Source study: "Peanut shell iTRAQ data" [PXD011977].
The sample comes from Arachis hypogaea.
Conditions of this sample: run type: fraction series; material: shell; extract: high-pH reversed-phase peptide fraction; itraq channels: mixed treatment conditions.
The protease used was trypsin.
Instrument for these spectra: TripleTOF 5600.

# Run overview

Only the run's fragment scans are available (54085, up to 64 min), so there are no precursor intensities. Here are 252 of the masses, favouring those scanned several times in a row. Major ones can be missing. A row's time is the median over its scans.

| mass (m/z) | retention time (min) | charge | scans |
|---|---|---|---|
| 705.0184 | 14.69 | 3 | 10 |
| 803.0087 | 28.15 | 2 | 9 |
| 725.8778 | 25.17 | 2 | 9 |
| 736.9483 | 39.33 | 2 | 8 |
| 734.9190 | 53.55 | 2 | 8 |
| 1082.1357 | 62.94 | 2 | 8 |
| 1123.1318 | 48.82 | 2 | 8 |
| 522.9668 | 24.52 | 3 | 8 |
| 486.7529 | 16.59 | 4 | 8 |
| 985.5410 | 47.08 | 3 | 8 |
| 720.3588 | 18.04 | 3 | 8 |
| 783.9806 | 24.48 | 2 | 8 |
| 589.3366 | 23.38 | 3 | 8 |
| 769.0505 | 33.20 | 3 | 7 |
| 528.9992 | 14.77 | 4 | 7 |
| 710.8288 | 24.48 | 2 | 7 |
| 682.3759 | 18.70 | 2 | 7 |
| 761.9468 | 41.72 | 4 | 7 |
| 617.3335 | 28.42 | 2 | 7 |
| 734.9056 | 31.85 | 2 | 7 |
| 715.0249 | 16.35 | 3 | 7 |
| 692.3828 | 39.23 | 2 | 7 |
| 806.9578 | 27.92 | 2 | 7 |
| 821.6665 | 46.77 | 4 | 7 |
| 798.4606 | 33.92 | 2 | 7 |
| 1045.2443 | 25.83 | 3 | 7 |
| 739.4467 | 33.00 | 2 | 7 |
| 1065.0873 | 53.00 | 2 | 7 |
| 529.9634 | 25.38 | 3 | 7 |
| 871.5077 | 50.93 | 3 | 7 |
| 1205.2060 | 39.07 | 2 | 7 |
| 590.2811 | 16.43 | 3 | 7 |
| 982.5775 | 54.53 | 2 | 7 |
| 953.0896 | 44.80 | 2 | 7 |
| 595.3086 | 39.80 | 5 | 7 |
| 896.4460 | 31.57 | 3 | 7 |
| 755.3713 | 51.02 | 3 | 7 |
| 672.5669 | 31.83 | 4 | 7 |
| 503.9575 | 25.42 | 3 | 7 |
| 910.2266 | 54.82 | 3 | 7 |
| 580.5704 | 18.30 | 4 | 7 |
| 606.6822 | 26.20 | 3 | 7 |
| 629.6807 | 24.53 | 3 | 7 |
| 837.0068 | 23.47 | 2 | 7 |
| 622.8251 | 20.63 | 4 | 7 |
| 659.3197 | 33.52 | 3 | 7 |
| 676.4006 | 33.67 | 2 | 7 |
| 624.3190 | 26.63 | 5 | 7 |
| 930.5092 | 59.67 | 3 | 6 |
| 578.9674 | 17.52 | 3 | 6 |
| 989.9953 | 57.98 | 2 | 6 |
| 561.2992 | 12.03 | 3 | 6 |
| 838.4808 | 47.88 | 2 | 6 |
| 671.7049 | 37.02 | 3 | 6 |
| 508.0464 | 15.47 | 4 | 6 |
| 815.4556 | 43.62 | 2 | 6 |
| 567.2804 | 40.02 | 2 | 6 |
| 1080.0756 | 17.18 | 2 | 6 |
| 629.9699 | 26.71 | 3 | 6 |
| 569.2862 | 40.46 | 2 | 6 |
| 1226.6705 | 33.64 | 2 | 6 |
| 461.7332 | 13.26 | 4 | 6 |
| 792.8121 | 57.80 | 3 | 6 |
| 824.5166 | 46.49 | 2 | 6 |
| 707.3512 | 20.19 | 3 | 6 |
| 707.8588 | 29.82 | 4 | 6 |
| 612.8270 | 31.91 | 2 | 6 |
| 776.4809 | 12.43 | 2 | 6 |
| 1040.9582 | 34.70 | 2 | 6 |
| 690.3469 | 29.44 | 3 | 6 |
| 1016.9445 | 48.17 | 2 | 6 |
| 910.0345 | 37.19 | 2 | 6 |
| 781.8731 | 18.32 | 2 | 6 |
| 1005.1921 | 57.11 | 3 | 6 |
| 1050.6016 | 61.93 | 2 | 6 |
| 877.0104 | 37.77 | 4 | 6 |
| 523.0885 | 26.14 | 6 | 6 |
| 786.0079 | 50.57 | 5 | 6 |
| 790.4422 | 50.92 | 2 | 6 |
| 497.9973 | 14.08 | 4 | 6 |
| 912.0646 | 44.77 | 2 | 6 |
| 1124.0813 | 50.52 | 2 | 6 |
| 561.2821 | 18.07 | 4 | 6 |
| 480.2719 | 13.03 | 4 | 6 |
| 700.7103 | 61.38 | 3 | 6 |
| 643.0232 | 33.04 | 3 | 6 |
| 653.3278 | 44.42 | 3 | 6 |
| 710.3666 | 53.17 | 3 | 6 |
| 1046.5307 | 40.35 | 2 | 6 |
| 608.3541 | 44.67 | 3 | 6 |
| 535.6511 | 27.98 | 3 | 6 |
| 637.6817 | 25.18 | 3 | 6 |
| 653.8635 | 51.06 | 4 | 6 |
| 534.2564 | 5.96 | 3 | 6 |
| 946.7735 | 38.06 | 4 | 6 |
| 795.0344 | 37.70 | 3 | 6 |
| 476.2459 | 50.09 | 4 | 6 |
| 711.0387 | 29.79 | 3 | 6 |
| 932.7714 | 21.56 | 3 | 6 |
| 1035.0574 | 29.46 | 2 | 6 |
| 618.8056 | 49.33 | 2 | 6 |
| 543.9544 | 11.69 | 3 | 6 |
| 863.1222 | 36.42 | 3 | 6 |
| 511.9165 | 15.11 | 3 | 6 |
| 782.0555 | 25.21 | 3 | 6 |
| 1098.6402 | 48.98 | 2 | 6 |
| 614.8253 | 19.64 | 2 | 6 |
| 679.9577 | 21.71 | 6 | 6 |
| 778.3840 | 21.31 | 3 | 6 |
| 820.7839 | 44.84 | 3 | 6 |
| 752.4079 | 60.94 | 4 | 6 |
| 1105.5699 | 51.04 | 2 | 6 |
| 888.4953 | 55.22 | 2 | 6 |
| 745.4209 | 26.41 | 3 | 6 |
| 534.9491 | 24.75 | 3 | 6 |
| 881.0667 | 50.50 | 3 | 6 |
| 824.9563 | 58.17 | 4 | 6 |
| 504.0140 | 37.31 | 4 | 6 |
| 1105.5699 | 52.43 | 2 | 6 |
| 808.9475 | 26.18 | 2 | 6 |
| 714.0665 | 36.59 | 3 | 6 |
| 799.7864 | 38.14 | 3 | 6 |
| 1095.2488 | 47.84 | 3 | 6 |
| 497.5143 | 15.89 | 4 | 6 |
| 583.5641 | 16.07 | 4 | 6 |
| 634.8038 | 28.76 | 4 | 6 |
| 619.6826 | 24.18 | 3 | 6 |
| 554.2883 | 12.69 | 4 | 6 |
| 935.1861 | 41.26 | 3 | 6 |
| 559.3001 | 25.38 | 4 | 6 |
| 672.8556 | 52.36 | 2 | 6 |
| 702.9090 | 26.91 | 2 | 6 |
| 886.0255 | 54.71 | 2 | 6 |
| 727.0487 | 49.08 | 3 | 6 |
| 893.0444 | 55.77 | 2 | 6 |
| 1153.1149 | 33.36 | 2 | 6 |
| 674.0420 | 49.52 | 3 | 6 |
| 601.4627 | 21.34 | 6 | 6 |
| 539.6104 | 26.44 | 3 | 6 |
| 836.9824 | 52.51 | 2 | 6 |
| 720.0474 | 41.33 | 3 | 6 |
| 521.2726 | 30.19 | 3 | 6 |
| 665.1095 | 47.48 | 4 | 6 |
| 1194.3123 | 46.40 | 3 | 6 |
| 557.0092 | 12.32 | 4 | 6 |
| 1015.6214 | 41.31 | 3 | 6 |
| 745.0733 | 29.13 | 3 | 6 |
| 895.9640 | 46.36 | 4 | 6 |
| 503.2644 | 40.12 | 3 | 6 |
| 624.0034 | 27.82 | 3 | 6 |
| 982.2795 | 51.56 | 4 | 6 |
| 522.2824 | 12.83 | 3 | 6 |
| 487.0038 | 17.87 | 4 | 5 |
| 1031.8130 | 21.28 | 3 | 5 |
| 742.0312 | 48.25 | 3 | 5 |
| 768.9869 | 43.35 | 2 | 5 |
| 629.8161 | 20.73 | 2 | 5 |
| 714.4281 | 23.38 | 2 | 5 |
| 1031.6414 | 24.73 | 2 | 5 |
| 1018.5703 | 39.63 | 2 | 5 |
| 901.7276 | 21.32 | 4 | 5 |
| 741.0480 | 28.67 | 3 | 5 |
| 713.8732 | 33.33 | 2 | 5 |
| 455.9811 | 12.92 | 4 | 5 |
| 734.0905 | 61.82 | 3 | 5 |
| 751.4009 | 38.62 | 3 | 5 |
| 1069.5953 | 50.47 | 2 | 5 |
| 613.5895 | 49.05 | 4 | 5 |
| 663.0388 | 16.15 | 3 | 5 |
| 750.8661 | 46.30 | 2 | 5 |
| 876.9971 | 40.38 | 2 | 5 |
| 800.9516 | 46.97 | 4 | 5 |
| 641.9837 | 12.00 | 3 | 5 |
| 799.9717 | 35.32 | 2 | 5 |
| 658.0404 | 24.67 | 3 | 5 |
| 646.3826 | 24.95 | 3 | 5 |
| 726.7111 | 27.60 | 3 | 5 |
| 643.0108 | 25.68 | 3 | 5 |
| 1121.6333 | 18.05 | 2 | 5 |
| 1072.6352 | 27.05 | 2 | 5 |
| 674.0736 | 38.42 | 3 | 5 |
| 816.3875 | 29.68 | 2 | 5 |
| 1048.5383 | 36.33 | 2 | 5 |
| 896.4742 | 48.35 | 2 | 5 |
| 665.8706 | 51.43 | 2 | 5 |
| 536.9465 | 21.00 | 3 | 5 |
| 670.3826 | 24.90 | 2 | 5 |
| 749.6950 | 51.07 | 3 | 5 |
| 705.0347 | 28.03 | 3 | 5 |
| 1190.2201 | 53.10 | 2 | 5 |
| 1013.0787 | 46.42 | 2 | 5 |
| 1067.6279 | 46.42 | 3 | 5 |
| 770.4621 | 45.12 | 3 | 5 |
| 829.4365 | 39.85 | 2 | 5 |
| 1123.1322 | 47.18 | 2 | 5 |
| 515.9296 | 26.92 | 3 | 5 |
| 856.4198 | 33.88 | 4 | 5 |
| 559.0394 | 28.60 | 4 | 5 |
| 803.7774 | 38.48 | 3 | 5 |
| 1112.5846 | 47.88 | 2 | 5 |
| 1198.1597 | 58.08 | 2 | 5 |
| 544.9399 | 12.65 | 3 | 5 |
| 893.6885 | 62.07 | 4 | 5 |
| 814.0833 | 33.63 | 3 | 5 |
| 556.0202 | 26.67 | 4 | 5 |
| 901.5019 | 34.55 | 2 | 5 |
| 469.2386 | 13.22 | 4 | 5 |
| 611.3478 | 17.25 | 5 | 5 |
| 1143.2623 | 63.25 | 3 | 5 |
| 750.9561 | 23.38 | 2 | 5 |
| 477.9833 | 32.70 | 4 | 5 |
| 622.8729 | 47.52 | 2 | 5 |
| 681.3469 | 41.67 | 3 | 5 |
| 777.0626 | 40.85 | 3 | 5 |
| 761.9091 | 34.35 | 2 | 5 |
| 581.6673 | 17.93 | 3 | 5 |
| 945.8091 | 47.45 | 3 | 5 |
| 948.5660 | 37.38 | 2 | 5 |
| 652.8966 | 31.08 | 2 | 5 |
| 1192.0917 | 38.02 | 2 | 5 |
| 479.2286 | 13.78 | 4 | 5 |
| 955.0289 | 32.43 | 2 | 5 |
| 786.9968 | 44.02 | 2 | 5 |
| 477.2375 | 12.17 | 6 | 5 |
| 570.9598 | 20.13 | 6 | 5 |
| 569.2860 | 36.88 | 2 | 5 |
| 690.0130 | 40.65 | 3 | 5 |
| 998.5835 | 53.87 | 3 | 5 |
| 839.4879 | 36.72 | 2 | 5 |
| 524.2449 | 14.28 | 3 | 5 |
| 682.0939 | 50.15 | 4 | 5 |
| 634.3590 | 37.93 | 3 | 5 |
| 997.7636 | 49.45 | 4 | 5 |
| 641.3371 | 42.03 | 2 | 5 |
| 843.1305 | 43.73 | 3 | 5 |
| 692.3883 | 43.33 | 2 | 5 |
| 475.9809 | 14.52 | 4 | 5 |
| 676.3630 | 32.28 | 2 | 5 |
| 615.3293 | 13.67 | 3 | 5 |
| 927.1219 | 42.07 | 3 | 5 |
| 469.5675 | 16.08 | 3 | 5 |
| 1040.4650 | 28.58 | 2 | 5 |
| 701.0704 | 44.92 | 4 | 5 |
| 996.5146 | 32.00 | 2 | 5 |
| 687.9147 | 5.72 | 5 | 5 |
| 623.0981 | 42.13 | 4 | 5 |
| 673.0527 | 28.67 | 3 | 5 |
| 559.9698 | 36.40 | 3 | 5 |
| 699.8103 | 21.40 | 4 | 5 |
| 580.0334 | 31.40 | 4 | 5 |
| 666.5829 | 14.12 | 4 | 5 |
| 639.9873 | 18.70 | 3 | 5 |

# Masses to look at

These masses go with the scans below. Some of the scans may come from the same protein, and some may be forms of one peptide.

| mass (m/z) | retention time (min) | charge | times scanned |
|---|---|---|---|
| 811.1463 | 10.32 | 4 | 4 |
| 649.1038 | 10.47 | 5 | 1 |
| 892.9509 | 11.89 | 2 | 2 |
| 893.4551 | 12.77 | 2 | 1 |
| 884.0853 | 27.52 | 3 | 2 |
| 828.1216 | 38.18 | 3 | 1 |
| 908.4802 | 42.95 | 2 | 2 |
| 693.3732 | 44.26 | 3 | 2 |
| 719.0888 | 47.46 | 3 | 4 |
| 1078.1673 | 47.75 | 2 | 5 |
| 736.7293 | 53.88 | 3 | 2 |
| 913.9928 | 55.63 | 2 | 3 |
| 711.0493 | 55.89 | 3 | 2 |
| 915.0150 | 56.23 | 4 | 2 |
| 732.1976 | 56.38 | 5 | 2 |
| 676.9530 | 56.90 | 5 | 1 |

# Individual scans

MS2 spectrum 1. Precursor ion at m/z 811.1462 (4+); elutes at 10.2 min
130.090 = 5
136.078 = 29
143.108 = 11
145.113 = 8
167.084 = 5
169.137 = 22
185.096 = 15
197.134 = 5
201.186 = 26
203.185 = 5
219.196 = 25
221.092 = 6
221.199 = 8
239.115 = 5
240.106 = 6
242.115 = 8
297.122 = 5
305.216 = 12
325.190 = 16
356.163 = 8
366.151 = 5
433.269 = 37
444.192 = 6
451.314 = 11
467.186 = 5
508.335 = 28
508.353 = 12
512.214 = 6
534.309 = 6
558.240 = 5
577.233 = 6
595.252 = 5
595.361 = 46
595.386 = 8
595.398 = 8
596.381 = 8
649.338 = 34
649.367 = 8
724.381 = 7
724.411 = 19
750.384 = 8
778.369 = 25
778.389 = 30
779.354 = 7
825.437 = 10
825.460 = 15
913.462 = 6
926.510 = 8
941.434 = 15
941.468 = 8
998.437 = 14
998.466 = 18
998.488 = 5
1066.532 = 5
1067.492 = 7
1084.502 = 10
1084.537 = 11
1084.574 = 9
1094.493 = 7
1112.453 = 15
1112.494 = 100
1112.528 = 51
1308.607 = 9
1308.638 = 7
Call: (itraq8)-QTDEYGNPVQQGGGTTGYGTTTESGK(itraq8) (99%)
Protein: Dehydrin (Ahy_A05g023052, A0A445D2R2)
Fragment matches:
136.078  imm. Y
221.092  internal YG
433.269  b1
451.314  y1
508.335  y2
534.309  b2
595.361  y3
649.338  b3
724.411  y4
778.389  b4
825.460  y5
926.510  y6
941.468  b5
998.466  b6
1084.574  y8
1094.493  b7-H2O
1112.528  b7
1308.638  b9

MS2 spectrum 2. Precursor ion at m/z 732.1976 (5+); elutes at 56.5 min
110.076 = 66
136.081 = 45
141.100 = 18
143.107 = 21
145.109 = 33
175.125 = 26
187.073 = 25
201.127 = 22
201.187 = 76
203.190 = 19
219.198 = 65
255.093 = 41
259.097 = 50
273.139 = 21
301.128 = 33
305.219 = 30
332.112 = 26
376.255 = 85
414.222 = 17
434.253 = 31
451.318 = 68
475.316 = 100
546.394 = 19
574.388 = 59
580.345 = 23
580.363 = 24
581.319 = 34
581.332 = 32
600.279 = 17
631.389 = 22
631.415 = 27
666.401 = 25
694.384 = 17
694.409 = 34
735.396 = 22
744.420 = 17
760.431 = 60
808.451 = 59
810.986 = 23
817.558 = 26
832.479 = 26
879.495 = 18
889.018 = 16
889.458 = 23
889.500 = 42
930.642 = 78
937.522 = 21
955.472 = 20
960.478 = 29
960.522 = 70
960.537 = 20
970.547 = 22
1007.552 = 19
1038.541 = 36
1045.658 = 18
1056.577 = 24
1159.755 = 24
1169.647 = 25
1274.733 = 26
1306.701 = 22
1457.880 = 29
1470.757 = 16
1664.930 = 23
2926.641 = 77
Call: (itraq8)-AVVGEEALSSEDLLYLEFLDK(itraq8)FEK(itraq8) (99%)
Protein: a variant or close relative of Vacuolar proton pump subunit B (Ahy_A09g041904, A0A445BE58)
Fragment matches:
332.112  internal SED
376.255  b1
451.318  y1
475.316  b2
546.394  a3
574.388  b3
580.363  y2
631.415  b4
832.479  y8++
889.018  y9++
889.500  b6
960.537  b7
970.547  y10++
1274.733  y5

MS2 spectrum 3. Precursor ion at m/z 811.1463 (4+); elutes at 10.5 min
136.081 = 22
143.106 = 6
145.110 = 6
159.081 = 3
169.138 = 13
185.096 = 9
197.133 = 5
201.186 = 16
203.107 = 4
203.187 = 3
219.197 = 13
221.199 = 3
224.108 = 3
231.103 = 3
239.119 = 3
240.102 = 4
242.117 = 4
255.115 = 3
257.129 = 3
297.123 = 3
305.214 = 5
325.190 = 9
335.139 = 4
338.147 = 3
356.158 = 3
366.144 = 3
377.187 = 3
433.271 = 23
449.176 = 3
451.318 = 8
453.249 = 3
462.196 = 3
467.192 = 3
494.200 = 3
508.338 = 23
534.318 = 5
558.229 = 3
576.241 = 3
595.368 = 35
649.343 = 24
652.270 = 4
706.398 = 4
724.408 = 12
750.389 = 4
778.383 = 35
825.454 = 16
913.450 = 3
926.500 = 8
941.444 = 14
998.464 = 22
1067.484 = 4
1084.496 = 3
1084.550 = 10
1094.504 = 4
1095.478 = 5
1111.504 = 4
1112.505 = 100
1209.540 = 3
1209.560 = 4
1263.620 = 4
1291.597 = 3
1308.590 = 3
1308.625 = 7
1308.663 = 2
Same precursor as scan 1 and at about the same time. Recurring here: scan 1's b7, b9, y1, y2, y3, y4, y5 and y6.
Call: (itraq8)-QTDEYGNPVQQGGGTTGYGTTTESGK(itraq8) (99%)
Protein: Dehydrin (Ahy_A05g023052, A0A445D2R2)
Fragment matches:
433.271  b1
451.318  y1
508.338  y2
534.318  b2
595.368  y3
649.343  b3
706.398  y4-H2O
724.408  y4
750.389  a4
778.383  b4
825.454  y5
913.450  a5
926.500  y6
941.444  b5
998.464  b6
1094.504  b7-H2O
1095.478  b7-NH3
1112.505  b7
1209.560  b8
1291.597  b9-NH3
1308.625  b9

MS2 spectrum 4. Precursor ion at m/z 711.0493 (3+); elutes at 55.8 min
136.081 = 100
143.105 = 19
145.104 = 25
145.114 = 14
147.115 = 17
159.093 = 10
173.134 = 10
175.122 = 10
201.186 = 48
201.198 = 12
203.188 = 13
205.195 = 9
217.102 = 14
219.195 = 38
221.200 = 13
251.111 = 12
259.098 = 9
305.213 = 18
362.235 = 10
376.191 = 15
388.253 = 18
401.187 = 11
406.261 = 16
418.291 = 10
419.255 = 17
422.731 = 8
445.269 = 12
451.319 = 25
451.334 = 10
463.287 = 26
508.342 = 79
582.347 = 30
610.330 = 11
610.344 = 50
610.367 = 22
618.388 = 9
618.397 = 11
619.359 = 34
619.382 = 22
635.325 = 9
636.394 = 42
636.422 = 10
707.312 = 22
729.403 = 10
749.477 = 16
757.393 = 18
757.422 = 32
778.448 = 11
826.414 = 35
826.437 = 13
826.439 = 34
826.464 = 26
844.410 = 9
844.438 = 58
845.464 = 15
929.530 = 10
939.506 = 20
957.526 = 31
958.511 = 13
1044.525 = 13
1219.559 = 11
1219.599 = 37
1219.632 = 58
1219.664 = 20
Call: (itraq8)-TGFFSLFDYIQGK(itraq8) (99%)
Protein: Heme-binding protein (Ahy_B03g066290, A0A445A3M9)
Fragment matches:
305.213  tag ion
406.261  b1
445.269  b2-H2O
451.319  y1
463.287  b2
508.342  y2
582.347  a3
610.344  b3
618.388  y3-H2O
619.382  y3-NH3
636.394  y3
749.477  y4
757.422  b4
826.437  y11-NH3++
826.439  b5-H2O
844.438  b5
939.506  b6-H2O
957.526  b6
1219.632  b8

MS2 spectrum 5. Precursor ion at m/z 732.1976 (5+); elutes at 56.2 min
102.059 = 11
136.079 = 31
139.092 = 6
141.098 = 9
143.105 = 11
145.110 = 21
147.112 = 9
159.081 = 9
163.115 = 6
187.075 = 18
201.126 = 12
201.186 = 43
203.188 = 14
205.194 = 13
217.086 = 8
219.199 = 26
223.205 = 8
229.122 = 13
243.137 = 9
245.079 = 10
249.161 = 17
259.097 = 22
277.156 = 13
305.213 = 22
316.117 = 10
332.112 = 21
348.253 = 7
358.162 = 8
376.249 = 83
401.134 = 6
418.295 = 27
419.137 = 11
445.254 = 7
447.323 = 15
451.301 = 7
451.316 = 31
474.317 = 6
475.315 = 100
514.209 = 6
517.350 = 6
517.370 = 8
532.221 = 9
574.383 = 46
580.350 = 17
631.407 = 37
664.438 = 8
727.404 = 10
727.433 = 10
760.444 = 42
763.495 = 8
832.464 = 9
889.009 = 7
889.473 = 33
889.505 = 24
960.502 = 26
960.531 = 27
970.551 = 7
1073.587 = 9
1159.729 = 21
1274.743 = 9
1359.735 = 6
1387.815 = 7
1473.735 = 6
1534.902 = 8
Same precursor as scan 2 and at about the same time. Recurring here: that scan's b6, b7, y1, y2, y5, y8++, y9++ and y10++.
Call: (itraq8)-AVVGEEALSSEDLLYLEFLDK(itraq8)FEK(itraq8) (99%)
Protein: a variant or close relative of Vacuolar proton pump subunit B (Ahy_A09g041904, A0A445BE58)
Fragment matches:
305.213  tag ion
348.253  a1
358.162  internal EDL
376.249  b1
419.137  internal SSED
447.323  a2
451.316  y1
475.315  b2
574.383  b3
580.350  y2
631.407  b4
727.433  y3
760.444  b5
832.464  y8++
889.009  y9++
889.505  b6
960.531  b7
970.551  y10++
1159.729  y4
1274.743  y5
1387.815  y6
1473.735  b12-H2O
1534.902  y7

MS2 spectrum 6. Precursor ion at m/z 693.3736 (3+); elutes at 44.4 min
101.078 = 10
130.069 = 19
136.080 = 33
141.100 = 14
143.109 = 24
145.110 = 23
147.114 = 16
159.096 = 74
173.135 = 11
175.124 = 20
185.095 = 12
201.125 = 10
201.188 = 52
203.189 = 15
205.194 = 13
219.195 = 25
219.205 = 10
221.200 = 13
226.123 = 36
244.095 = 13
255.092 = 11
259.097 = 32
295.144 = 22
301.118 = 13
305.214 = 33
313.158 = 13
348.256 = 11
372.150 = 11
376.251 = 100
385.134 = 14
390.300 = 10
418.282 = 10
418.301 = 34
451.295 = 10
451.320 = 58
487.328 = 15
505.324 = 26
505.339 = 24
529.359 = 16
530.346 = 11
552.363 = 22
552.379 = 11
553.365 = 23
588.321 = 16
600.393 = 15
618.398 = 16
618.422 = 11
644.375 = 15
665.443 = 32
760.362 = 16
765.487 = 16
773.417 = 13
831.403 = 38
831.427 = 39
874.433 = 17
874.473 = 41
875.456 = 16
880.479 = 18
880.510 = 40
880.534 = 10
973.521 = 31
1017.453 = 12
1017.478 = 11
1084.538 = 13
Call: (itraq8)-LSIFDPQVTEDQIIR (99%)
Protein: UDP-glucose 6-dehydrogenase (Ahy_A05g024206, A0A445D5C7)
Fragment matches:
305.214  tag ion
390.300  a1
418.301  b1
487.328  b2-H2O
505.324  b2
600.393  b3-H2O
618.422  b3
644.375  y5
765.487  b4
773.417  y6
874.473  y7
880.510  b5
973.521  y8

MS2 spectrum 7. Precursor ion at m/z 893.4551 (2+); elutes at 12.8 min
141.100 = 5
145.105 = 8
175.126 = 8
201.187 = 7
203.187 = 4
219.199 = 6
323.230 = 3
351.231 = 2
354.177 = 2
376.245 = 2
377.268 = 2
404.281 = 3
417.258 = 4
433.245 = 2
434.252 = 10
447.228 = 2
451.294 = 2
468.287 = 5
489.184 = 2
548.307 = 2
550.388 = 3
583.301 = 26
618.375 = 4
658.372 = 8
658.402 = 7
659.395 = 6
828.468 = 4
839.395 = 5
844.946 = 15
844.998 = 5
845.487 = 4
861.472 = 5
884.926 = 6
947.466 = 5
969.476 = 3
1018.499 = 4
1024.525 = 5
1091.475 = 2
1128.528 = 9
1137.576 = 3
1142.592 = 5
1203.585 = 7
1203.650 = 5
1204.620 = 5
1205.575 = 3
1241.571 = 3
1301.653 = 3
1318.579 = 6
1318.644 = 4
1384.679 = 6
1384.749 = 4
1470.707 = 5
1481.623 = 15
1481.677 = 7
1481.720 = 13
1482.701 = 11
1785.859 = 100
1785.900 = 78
Call: (itraq8)-YN(deam)GQASSDIQLER (60%)
Protein: Tubulin beta chain (Ahy_A07g034694, A0A445CCR6), if the peptide is right
Fragment matches:
583.301  b2
658.372  y5
884.926  precursor-NH3++
947.466  y8
1018.499  y9
1128.528  b8
1203.585  y11
1241.571  b9
1318.644  y12
1482.701  b11

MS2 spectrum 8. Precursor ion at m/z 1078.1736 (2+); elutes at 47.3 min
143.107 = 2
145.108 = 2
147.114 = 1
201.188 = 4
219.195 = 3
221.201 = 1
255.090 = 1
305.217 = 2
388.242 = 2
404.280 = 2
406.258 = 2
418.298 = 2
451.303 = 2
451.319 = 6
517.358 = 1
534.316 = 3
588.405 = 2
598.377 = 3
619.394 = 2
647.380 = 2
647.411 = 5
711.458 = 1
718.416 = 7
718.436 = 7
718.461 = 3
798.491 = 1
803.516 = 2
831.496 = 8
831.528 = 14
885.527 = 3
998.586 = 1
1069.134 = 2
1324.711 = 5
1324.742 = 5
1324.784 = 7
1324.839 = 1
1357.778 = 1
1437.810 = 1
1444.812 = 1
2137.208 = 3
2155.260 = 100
Call: (itraq8)-TQLALPTQISSLFK(itraq8) (99%)
Protein: Peptidase A1 domain-containing protein (Ahy_A04g021276, A0A445DK78)
Fragment matches:
406.258  b1
451.319  y1
534.316  b2
598.377  y2
619.394  a3
647.411  b3
711.458  y3
718.436  b4
798.491  y4
831.528  b5
885.527  y5
1069.134  precursor-H2O++
1324.784  y9
1357.778  b10
1444.812  b11

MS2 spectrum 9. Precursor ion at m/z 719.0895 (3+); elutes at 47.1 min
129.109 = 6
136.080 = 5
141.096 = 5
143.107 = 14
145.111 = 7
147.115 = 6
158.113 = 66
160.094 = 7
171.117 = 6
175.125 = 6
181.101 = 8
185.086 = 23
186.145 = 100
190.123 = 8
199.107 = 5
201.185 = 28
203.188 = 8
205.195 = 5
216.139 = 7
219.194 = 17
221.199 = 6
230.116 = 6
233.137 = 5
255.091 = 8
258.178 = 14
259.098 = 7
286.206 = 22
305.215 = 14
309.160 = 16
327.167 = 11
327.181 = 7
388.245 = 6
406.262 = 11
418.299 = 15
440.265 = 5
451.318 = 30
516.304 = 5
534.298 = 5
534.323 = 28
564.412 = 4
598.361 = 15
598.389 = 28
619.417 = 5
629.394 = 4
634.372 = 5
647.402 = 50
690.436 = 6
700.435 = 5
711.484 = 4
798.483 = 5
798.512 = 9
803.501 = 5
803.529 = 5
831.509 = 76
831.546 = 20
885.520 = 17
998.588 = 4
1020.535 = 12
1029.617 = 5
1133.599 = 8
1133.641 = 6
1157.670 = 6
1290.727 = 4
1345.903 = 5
Same neutral mass as scan 8, in a different charge state and at about the same time. Recurring here: that scan's b1, b2, b3, b5, y1, y2 and y5.
Call: (itraq8)-TQLALPTQISSLFK(itraq8) (99%)
Protein: Peptidase A1 domain-containing protein (Ahy_A04g021276, A0A445DK78)
Fragment matches:
305.215  tag ion
327.167  internal PTQ
406.262  b1
451.318  y1
516.304  b2-H2O
534.323  b2
598.389  y2
619.417  a3
629.394  b3-H2O
647.402  b3
700.435  b4-H2O
711.484  y3
798.512  y4
803.529  a5
831.509  b5
885.520  y5
1029.617  b7
1157.670  b8

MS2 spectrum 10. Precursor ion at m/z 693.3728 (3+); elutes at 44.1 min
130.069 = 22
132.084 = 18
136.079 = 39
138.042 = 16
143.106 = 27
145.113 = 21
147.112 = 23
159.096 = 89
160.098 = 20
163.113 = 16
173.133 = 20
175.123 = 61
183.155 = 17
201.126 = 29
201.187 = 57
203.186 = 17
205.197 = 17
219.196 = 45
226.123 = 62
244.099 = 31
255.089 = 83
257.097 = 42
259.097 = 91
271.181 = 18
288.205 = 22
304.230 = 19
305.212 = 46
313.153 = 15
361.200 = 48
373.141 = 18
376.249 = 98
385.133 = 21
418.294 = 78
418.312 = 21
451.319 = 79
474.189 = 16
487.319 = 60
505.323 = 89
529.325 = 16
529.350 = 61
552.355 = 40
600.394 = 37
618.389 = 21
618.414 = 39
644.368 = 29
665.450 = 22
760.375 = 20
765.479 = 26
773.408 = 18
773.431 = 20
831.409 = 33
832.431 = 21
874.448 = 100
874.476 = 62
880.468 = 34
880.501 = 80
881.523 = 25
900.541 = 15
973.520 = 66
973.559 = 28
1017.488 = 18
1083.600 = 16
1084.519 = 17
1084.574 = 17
Same precursor as scan 6 and at about the same time. The peaks in common include that scan's b2, b3, b4, b5, y5, y6, y7 and y8.
Call: (itraq8)-LSIFDPQVTEDQIIR (99%)
Protein: UDP-glucose 6-dehydrogenase (Ahy_A05g024206, A0A445D5C7)
Fragment matches:
271.181  y2-NH3
288.205  y2
305.212  tag ion
418.294  b1
487.319  b2-H2O
505.323  b2
529.350  y4
600.394  b3-H2O
618.414  b3
644.368  y5
765.479  b4
773.408  y6
874.476  y7
880.501  b5
973.520  y8
1083.600  y9-H2O
1084.574  y9-NH3

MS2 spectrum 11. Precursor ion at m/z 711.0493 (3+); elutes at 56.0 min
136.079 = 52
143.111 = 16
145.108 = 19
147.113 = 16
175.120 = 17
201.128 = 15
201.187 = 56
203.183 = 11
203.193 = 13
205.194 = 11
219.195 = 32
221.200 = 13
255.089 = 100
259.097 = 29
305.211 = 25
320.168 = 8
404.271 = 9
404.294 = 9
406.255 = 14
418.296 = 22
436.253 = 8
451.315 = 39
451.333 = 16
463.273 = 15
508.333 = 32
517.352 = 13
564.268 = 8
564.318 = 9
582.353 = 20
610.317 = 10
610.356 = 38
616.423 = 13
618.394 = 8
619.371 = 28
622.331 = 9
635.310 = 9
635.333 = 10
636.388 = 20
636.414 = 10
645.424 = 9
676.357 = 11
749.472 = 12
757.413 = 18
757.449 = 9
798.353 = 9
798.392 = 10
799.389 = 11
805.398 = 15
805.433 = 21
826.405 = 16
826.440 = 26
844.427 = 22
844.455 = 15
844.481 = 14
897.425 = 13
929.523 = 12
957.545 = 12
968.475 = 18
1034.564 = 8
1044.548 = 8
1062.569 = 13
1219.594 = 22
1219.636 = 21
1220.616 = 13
Same precursor as scan 4 and at about the same time. Shared peaks include that scan's b4, b5, b6, b8, y1, y2, y3 and y4.
Call: (itraq8)-TGFFSLFDYIQGK(itraq8) (99%)
Protein: Heme-binding protein (Ahy_B03g066290, A0A445A3M9)
Fragment matches:
305.211  tag ion
406.255  b1
451.315  y1
463.273  b2
508.333  y2
582.353  a3
610.356  b3
619.371  y3-NH3
636.388  y3
749.472  y4
757.413  b4
826.440  b5-H2O
844.455  b5
957.545  b6
1219.636  b8

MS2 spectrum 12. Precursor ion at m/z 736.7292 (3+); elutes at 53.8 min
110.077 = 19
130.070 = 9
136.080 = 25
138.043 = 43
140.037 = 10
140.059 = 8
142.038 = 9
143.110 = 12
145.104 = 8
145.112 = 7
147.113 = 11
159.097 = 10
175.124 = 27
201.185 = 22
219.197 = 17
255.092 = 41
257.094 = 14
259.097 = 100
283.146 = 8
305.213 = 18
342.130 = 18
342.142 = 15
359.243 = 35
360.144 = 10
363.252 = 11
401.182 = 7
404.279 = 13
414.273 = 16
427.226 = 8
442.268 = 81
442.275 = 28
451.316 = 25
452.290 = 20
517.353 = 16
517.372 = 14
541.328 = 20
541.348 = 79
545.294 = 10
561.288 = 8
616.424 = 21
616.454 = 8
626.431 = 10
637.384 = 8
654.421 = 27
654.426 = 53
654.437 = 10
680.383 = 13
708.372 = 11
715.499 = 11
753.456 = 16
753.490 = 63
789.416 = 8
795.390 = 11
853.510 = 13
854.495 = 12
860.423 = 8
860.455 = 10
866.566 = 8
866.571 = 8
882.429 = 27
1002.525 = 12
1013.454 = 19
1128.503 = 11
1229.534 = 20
Call: (itraq8)-HVLVILTDMSSYADALR (99%)
Protein: Vacuolar proton pump subunit B (Ahy_A09g041904, A0A445BE58)
Fragment matches:
305.213  tag ion
359.243  y3
414.273  a1
442.275  b1
541.348  b2
545.294  y5
626.431  a3
654.426  b3
708.372  y6
753.490  b4
795.390  y7
866.571  b5
882.429  y8
1013.454  y9
1128.503  y10
1229.534  y11

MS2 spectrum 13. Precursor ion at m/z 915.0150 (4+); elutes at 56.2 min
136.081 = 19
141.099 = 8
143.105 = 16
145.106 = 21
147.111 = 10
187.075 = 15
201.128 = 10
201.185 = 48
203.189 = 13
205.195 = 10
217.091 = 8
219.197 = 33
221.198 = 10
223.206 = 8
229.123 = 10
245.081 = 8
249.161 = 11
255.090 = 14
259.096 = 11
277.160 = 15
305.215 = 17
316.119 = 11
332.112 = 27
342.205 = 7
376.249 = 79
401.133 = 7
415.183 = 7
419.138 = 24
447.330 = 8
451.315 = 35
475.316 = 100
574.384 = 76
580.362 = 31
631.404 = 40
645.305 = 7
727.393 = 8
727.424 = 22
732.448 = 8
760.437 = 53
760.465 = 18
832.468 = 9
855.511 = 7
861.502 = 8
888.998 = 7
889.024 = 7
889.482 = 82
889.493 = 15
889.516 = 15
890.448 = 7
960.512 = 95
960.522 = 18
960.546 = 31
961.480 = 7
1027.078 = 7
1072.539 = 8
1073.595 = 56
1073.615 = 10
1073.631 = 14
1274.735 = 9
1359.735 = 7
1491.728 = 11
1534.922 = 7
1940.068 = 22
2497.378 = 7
Same neutral mass as scan 2, in a different charge state and at about the same time. Recurring here: scan 2's b4, b6, b7, y1, y2, y5, y8++ and y9++.
Call: (itraq8)-AVVGEEALSSEDLLYLEFLDK(itraq8)FEK(itraq8) (99%)
Protein: a variant or close relative of Vacuolar proton pump subunit B (Ahy_A09g041904, A0A445BE58)
Fragment matches:
376.249  b1
415.183  internal VGEE
419.138  internal SSED
447.330  a2
451.315  y1
475.316  b2
574.384  b3
580.362  y2
631.404  b4
727.424  y3
732.448  a5
760.437  b5
832.468  y8++
889.024  y9++
889.493  b6
960.522  b7
1027.078  y11++
1073.615  b8
1274.735  y5
1491.728  b12
1534.922  y7
1940.068  y10
2497.378  y15

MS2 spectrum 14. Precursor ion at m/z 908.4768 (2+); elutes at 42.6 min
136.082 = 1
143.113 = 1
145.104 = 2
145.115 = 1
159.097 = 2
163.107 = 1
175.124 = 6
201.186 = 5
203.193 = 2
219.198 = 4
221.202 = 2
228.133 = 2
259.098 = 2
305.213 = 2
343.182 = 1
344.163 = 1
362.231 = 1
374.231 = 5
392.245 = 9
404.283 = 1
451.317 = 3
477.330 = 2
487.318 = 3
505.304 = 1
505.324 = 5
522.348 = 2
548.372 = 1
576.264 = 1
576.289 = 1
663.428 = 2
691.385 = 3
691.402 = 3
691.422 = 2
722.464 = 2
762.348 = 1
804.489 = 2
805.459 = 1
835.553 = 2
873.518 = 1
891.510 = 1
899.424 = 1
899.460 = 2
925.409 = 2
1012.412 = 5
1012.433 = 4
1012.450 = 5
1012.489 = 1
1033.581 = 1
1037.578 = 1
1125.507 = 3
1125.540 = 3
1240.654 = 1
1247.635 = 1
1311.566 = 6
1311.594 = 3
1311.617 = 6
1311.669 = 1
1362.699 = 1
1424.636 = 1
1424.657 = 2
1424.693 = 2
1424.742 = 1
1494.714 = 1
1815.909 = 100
Call: (itraq8)-SIWISYWSQADR (99%)
Protein: Catalase (Ahy_A07g034852, A0A445CCX1)
Fragment matches:
305.213  tag ion
344.163  y3-NH3
392.245  b1
477.330  a2
487.318  b2-H2O
505.324  b2
576.264  y5
691.402  b3
762.348  y6
804.489  b4
873.518  b5-H2O
891.510  b5
899.460  precursor-H2O++
925.409  y7
1012.450  y8
1125.540  y9
1240.654  b7
1311.617  y10
1424.693  y11
Likely co-fragmented peptide: (itraq8)-VLSSEVNDVDATQQVLSLAK(itraq8) [z=3] - y1 451.317, y2 522.348, b4 691.422, y4 722.464, y5 835.553, b7 1033.581, b10 1362.699

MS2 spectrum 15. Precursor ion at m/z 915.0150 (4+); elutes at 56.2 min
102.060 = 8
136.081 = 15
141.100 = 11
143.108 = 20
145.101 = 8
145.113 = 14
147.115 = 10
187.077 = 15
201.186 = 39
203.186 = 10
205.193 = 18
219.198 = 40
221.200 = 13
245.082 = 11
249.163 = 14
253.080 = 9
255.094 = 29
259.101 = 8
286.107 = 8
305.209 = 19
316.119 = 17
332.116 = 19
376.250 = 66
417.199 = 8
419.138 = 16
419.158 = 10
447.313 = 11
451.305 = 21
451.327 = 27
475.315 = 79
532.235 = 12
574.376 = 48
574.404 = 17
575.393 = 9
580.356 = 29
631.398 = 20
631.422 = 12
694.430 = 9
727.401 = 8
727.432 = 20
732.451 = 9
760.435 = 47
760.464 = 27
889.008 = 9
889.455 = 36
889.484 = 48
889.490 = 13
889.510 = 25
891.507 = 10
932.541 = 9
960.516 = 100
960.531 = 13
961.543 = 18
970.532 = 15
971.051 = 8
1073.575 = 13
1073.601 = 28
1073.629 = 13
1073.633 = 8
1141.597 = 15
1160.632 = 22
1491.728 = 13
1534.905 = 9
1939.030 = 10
The same precursor as scan 13 and at about the same time. Shared peaks include that scan's b7, b8, b12, y1, y2, y3, y7 and y9++.
Call: (itraq8)-AVVGEEALSSEDLLYLEFLDK(itraq8)FEK(itraq8) (99%)
Protein: a variant or close relative of Vacuolar proton pump subunit B (Ahy_A09g041904, A0A445BE58)
Fragment matches:
305.209  tag ion
376.250  b1
417.199  internal LSSE
419.138  internal SSED
447.313  a2
451.327  y1
475.315  b2
574.376  b3
580.356  y2
631.398  b4
694.430  y6++
727.432  y3
732.451  a5
760.464  b5
889.008  y9++
889.490  b6
960.531  b7
961.543  y10-H2O++
970.532  y10++
1073.601  b8
1160.632  b9
1491.728  b12
1534.905  y7

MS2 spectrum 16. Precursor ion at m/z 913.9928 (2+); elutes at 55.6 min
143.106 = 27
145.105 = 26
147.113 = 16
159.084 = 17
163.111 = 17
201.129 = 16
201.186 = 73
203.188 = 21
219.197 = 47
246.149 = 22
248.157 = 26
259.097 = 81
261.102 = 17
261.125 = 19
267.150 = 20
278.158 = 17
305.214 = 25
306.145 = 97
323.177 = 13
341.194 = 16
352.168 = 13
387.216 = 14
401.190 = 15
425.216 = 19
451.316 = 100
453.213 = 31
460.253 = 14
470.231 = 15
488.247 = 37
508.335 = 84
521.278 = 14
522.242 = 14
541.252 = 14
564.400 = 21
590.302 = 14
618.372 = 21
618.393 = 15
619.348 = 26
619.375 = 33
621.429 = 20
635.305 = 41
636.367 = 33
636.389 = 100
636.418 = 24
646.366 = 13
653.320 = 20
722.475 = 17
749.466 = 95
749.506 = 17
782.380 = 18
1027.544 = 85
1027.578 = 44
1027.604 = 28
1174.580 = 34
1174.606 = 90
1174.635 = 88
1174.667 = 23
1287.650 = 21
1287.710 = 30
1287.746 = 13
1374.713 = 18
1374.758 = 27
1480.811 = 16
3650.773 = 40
Relative to scan 4, the neutral mass is about 304.16 Da lighter. The peaks in common include that scan's y1, y2, y3 and y4.
Call: TGFFSLFDYIQGK(itraq8) (99%)
Protein: Heme-binding protein (Ahy_B03g066290, A0A445A3M9)
Fragment matches:
306.145  b3
425.216  a4
451.316  y1
453.213  b4
508.335  y2
522.242  b5-H2O
619.375  y3-NH3
635.305  b6-H2O
636.389  y3
653.320  b6
749.466  y4
782.380  b7-H2O
1027.578  y6
1174.635  y7
1287.710  y8
1374.758  y9

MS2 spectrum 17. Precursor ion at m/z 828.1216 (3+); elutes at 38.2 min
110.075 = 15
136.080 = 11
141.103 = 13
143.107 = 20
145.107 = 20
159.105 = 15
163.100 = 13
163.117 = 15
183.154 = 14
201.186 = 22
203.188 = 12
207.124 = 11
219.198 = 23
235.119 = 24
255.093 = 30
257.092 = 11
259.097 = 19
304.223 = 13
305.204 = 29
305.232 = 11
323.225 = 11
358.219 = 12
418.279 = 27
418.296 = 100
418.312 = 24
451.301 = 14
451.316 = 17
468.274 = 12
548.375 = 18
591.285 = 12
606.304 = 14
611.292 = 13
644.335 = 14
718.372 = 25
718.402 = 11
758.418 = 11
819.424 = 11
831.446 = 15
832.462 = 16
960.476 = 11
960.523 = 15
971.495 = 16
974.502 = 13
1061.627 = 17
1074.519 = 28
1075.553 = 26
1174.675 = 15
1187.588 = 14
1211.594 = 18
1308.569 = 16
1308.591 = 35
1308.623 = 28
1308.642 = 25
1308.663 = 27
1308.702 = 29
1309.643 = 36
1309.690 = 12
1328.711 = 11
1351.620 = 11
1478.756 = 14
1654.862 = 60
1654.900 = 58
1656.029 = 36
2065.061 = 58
Call: (itraq8)-IPLFSAAGLPHNEIAAQIC(cam)R (90%)
Protein: Vacuolar proton pump subunit B (Ahy_A09g041904, A0A445BE58)
Fragment matches:
418.296  b1
591.285  internal PHNEI
606.304  y10++
718.372  y6
831.446  y7
960.476  y8
1061.627  b8
1074.519  y9
1211.594  y10
1308.642  y11
1309.643  y11 isotope
1478.756  y13
2065.061  y19

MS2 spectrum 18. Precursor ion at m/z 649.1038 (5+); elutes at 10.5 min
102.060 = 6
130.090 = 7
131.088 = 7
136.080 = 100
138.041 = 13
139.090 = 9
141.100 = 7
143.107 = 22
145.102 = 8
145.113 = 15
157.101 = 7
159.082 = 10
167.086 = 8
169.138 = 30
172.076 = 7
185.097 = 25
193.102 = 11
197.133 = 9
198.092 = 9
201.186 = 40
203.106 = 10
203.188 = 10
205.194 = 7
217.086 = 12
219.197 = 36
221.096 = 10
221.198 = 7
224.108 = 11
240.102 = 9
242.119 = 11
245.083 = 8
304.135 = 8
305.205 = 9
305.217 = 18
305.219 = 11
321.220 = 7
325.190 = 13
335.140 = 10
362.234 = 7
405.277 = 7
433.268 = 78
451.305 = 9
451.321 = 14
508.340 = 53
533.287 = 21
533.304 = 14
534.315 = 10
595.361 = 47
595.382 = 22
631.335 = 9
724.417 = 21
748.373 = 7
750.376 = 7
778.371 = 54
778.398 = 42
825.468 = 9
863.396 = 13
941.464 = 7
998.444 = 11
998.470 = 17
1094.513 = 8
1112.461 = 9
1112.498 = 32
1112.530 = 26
The same neutral mass as scan 1, in a different charge state and at about the same time. Shared peaks include scan 1's b5, b6, b7, y1, y2, y3, y4 and y5.
Call: (itraq8)-QTDEYGNPVQQGGGTTGYGTTTESGK(itraq8) (90%)
Protein: Dehydrin (Ahy_A05g023052, A0A445D2R2)
Fragment matches:
325.190  internal PVQ
405.277  a1
433.268  b1
451.321  y1
508.340  y2
534.315  b2
595.361  y3
631.335  b3-H2O
724.417  y4
778.398  b4
825.468  y5
941.464  b5
998.470  b6
1094.513  b7-H2O
1112.530  b7

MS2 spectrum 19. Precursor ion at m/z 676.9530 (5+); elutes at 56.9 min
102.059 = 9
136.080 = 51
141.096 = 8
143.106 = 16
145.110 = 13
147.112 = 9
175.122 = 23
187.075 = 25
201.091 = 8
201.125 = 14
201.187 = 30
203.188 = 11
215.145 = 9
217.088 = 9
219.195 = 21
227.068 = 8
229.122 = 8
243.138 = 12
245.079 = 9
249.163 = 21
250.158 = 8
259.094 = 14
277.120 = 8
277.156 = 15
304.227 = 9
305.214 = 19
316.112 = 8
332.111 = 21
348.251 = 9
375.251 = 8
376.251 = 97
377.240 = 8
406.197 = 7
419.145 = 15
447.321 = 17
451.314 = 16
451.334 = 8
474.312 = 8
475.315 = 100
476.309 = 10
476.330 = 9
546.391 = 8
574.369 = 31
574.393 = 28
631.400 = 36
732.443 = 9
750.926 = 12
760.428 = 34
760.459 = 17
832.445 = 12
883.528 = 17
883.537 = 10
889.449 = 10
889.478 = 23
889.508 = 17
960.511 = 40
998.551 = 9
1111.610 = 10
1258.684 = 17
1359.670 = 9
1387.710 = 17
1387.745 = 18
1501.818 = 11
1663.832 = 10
Call: (itraq8)-AVVGEEALSSEDLLYLEFLDK(itraq8)FER (99%)
Protein: Vacuolar proton pump subunit B (Ahy_A09g041904, A0A445BE58)
Fragment matches:
175.122  y1
305.214  tag ion
316.112  internal GEE
332.111  internal SED
348.251  a1
376.251  b1
406.197  internal YLE
447.321  a2
475.315  b2
546.391  a3
574.393  b3
631.400  b4
750.926  y9++
760.459  b5
832.445  y10++
883.528  y4
889.508  b6
998.551  y5
1387.745  y8

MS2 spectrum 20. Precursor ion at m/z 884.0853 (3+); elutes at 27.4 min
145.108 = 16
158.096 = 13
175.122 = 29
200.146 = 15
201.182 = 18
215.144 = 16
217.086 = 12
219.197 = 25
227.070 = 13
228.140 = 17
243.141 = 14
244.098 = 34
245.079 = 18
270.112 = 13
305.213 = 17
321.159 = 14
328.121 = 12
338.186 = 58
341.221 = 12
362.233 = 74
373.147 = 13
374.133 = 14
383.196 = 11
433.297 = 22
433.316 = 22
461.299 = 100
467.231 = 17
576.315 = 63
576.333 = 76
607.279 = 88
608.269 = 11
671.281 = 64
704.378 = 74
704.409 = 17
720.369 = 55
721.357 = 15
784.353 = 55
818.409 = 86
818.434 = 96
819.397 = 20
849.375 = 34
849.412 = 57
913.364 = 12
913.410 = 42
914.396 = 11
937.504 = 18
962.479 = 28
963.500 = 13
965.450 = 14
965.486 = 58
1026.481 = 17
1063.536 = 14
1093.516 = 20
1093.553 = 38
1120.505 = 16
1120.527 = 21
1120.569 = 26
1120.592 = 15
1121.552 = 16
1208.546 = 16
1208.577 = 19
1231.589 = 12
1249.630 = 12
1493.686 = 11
Call: (itraq8)-GVDQNFQDEEGTLEIGM(ox)EYR (99%)
Protein: Vacuolar proton pump subunit B (Ahy_A09g041904, A0A445BE58)
Fragment matches:
175.122  y1
245.079  internal DE
305.213  tag ion
321.159  y2-NH3
338.186  y2
362.233  b1
461.299  b2
467.231  y3
576.333  b3
607.279  y5-CH4SO
671.281  y5
704.378  b4
720.369  y6-CH4SO
784.353  y6
818.434  b5
849.412  y7-CH4SO
913.410  y7
937.504  a6
965.486  b6
1026.481  y8
1063.536  y9-CH4SO
1093.553  b7
1208.577  b8

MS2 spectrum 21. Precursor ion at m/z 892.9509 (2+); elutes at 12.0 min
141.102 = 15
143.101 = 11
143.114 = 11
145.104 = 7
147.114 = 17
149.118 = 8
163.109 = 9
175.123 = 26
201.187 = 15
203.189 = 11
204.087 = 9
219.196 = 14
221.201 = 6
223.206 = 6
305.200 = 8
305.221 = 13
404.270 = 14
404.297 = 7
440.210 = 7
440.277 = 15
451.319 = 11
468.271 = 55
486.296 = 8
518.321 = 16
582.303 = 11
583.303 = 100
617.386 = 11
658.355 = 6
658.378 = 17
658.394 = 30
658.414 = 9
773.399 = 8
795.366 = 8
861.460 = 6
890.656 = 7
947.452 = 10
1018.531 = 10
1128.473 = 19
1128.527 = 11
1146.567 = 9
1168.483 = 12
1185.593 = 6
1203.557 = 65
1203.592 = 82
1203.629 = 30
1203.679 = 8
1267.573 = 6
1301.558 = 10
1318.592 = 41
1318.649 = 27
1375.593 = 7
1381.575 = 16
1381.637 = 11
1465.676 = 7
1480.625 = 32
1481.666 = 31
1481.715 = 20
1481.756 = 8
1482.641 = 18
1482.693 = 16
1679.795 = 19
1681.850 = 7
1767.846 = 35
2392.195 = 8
Call: (itraq8)-YNGQASSDIQLER (99%)
Protein: Tubulin beta chain (Ahy_A07g034694, A0A445CCR6)
Fragment matches:
440.277  a1
468.271  b1
658.394  y5
1018.531  y9
1146.567  y10
1185.593  y11-H2O
1203.592  y11
1481.756  b11

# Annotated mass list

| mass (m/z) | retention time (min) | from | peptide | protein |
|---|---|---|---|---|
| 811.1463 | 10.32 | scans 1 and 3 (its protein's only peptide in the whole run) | (itraq8)-QTDEYGNPVQQGGGTTGYGTTTESGK(itraq8) | Dehydrin (A0A445D2R2) (rests on one peptide) |
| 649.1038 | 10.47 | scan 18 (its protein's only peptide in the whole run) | (itraq8)-QTDEYGNPVQQGGGTTGYGTTTESGK(itraq8) | Dehydrin (A0A445D2R2) (rests on one peptide) |
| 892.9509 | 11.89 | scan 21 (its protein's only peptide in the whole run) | (itraq8)-YNGQASSDIQLER | Tubulin beta chain (A0A445CCR6) (rests on one peptide) |
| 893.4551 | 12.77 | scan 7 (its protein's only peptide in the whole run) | (itraq8)-YN(deam)GQASSDIQLER (uncertain) | Tubulin beta chain (A0A445CCR6), if the peptide is right (rests on one peptide) |
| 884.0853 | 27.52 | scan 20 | (itraq8)-GVDQNFQDEEGTLEIGM(ox)EYR | Vacuolar proton pump subunit B (A0A445BE58) |
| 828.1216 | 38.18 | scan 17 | (itraq8)-IPLFSAAGLPHNEIAAQIC(cam)R | Vacuolar proton pump subunit B (A0A445BE58) |
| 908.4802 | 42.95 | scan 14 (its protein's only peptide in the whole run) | (itraq8)-SIWISYWSQADR | Catalase (A0A445CCX1) (rests on one peptide) |
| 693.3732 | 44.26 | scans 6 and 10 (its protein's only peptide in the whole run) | (itraq8)-LSIFDPQVTEDQIIR | UDP-glucose 6-dehydrogenase (A0A445D5C7) (rests on one peptide) |
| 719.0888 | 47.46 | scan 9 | (itraq8)-TQLALPTQISSLFK(itraq8) | Peptidase A1 domain-containing protein (A0A445DK78) |
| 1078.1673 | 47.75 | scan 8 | (itraq8)-TQLALPTQISSLFK(itraq8) | Peptidase A1 domain-containing protein (A0A445DK78) |
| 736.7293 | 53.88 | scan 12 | (itraq8)-HVLVILTDMSSYADALR | Vacuolar proton pump subunit B (A0A445BE58) |
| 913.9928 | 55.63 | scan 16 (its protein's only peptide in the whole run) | TGFFSLFDYIQGK(itraq8) | Heme-binding protein (A0A445A3M9) (rests on one peptide) |
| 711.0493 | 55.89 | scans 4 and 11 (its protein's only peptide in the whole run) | (itraq8)-TGFFSLFDYIQGK(itraq8) | Heme-binding protein (A0A445A3M9) (rests on one peptide) |
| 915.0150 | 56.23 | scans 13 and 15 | (itraq8)-AVVGEEALSSEDLLYLEFLDK(itraq8)FEK(itraq8) | a variant or close relative of Vacuolar proton pump subunit B (A0A445BE58) |
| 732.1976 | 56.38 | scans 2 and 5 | (itraq8)-AVVGEEALSSEDLLYLEFLDK(itraq8)FEK(itraq8) | a variant or close relative of Vacuolar proton pump subunit B (A0A445BE58) |
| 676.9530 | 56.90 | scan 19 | (itraq8)-AVVGEEALSSEDLLYLEFLDK(itraq8)FER | Vacuolar proton pump subunit B (A0A445BE58) |

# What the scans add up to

- Scans 2, 5, 12, 13, 15, 17, 19 and 20: 5 peptides of Vacuolar proton pump subunit B (Ahy_A09g041904, A0A445BE58) or of its close relatives.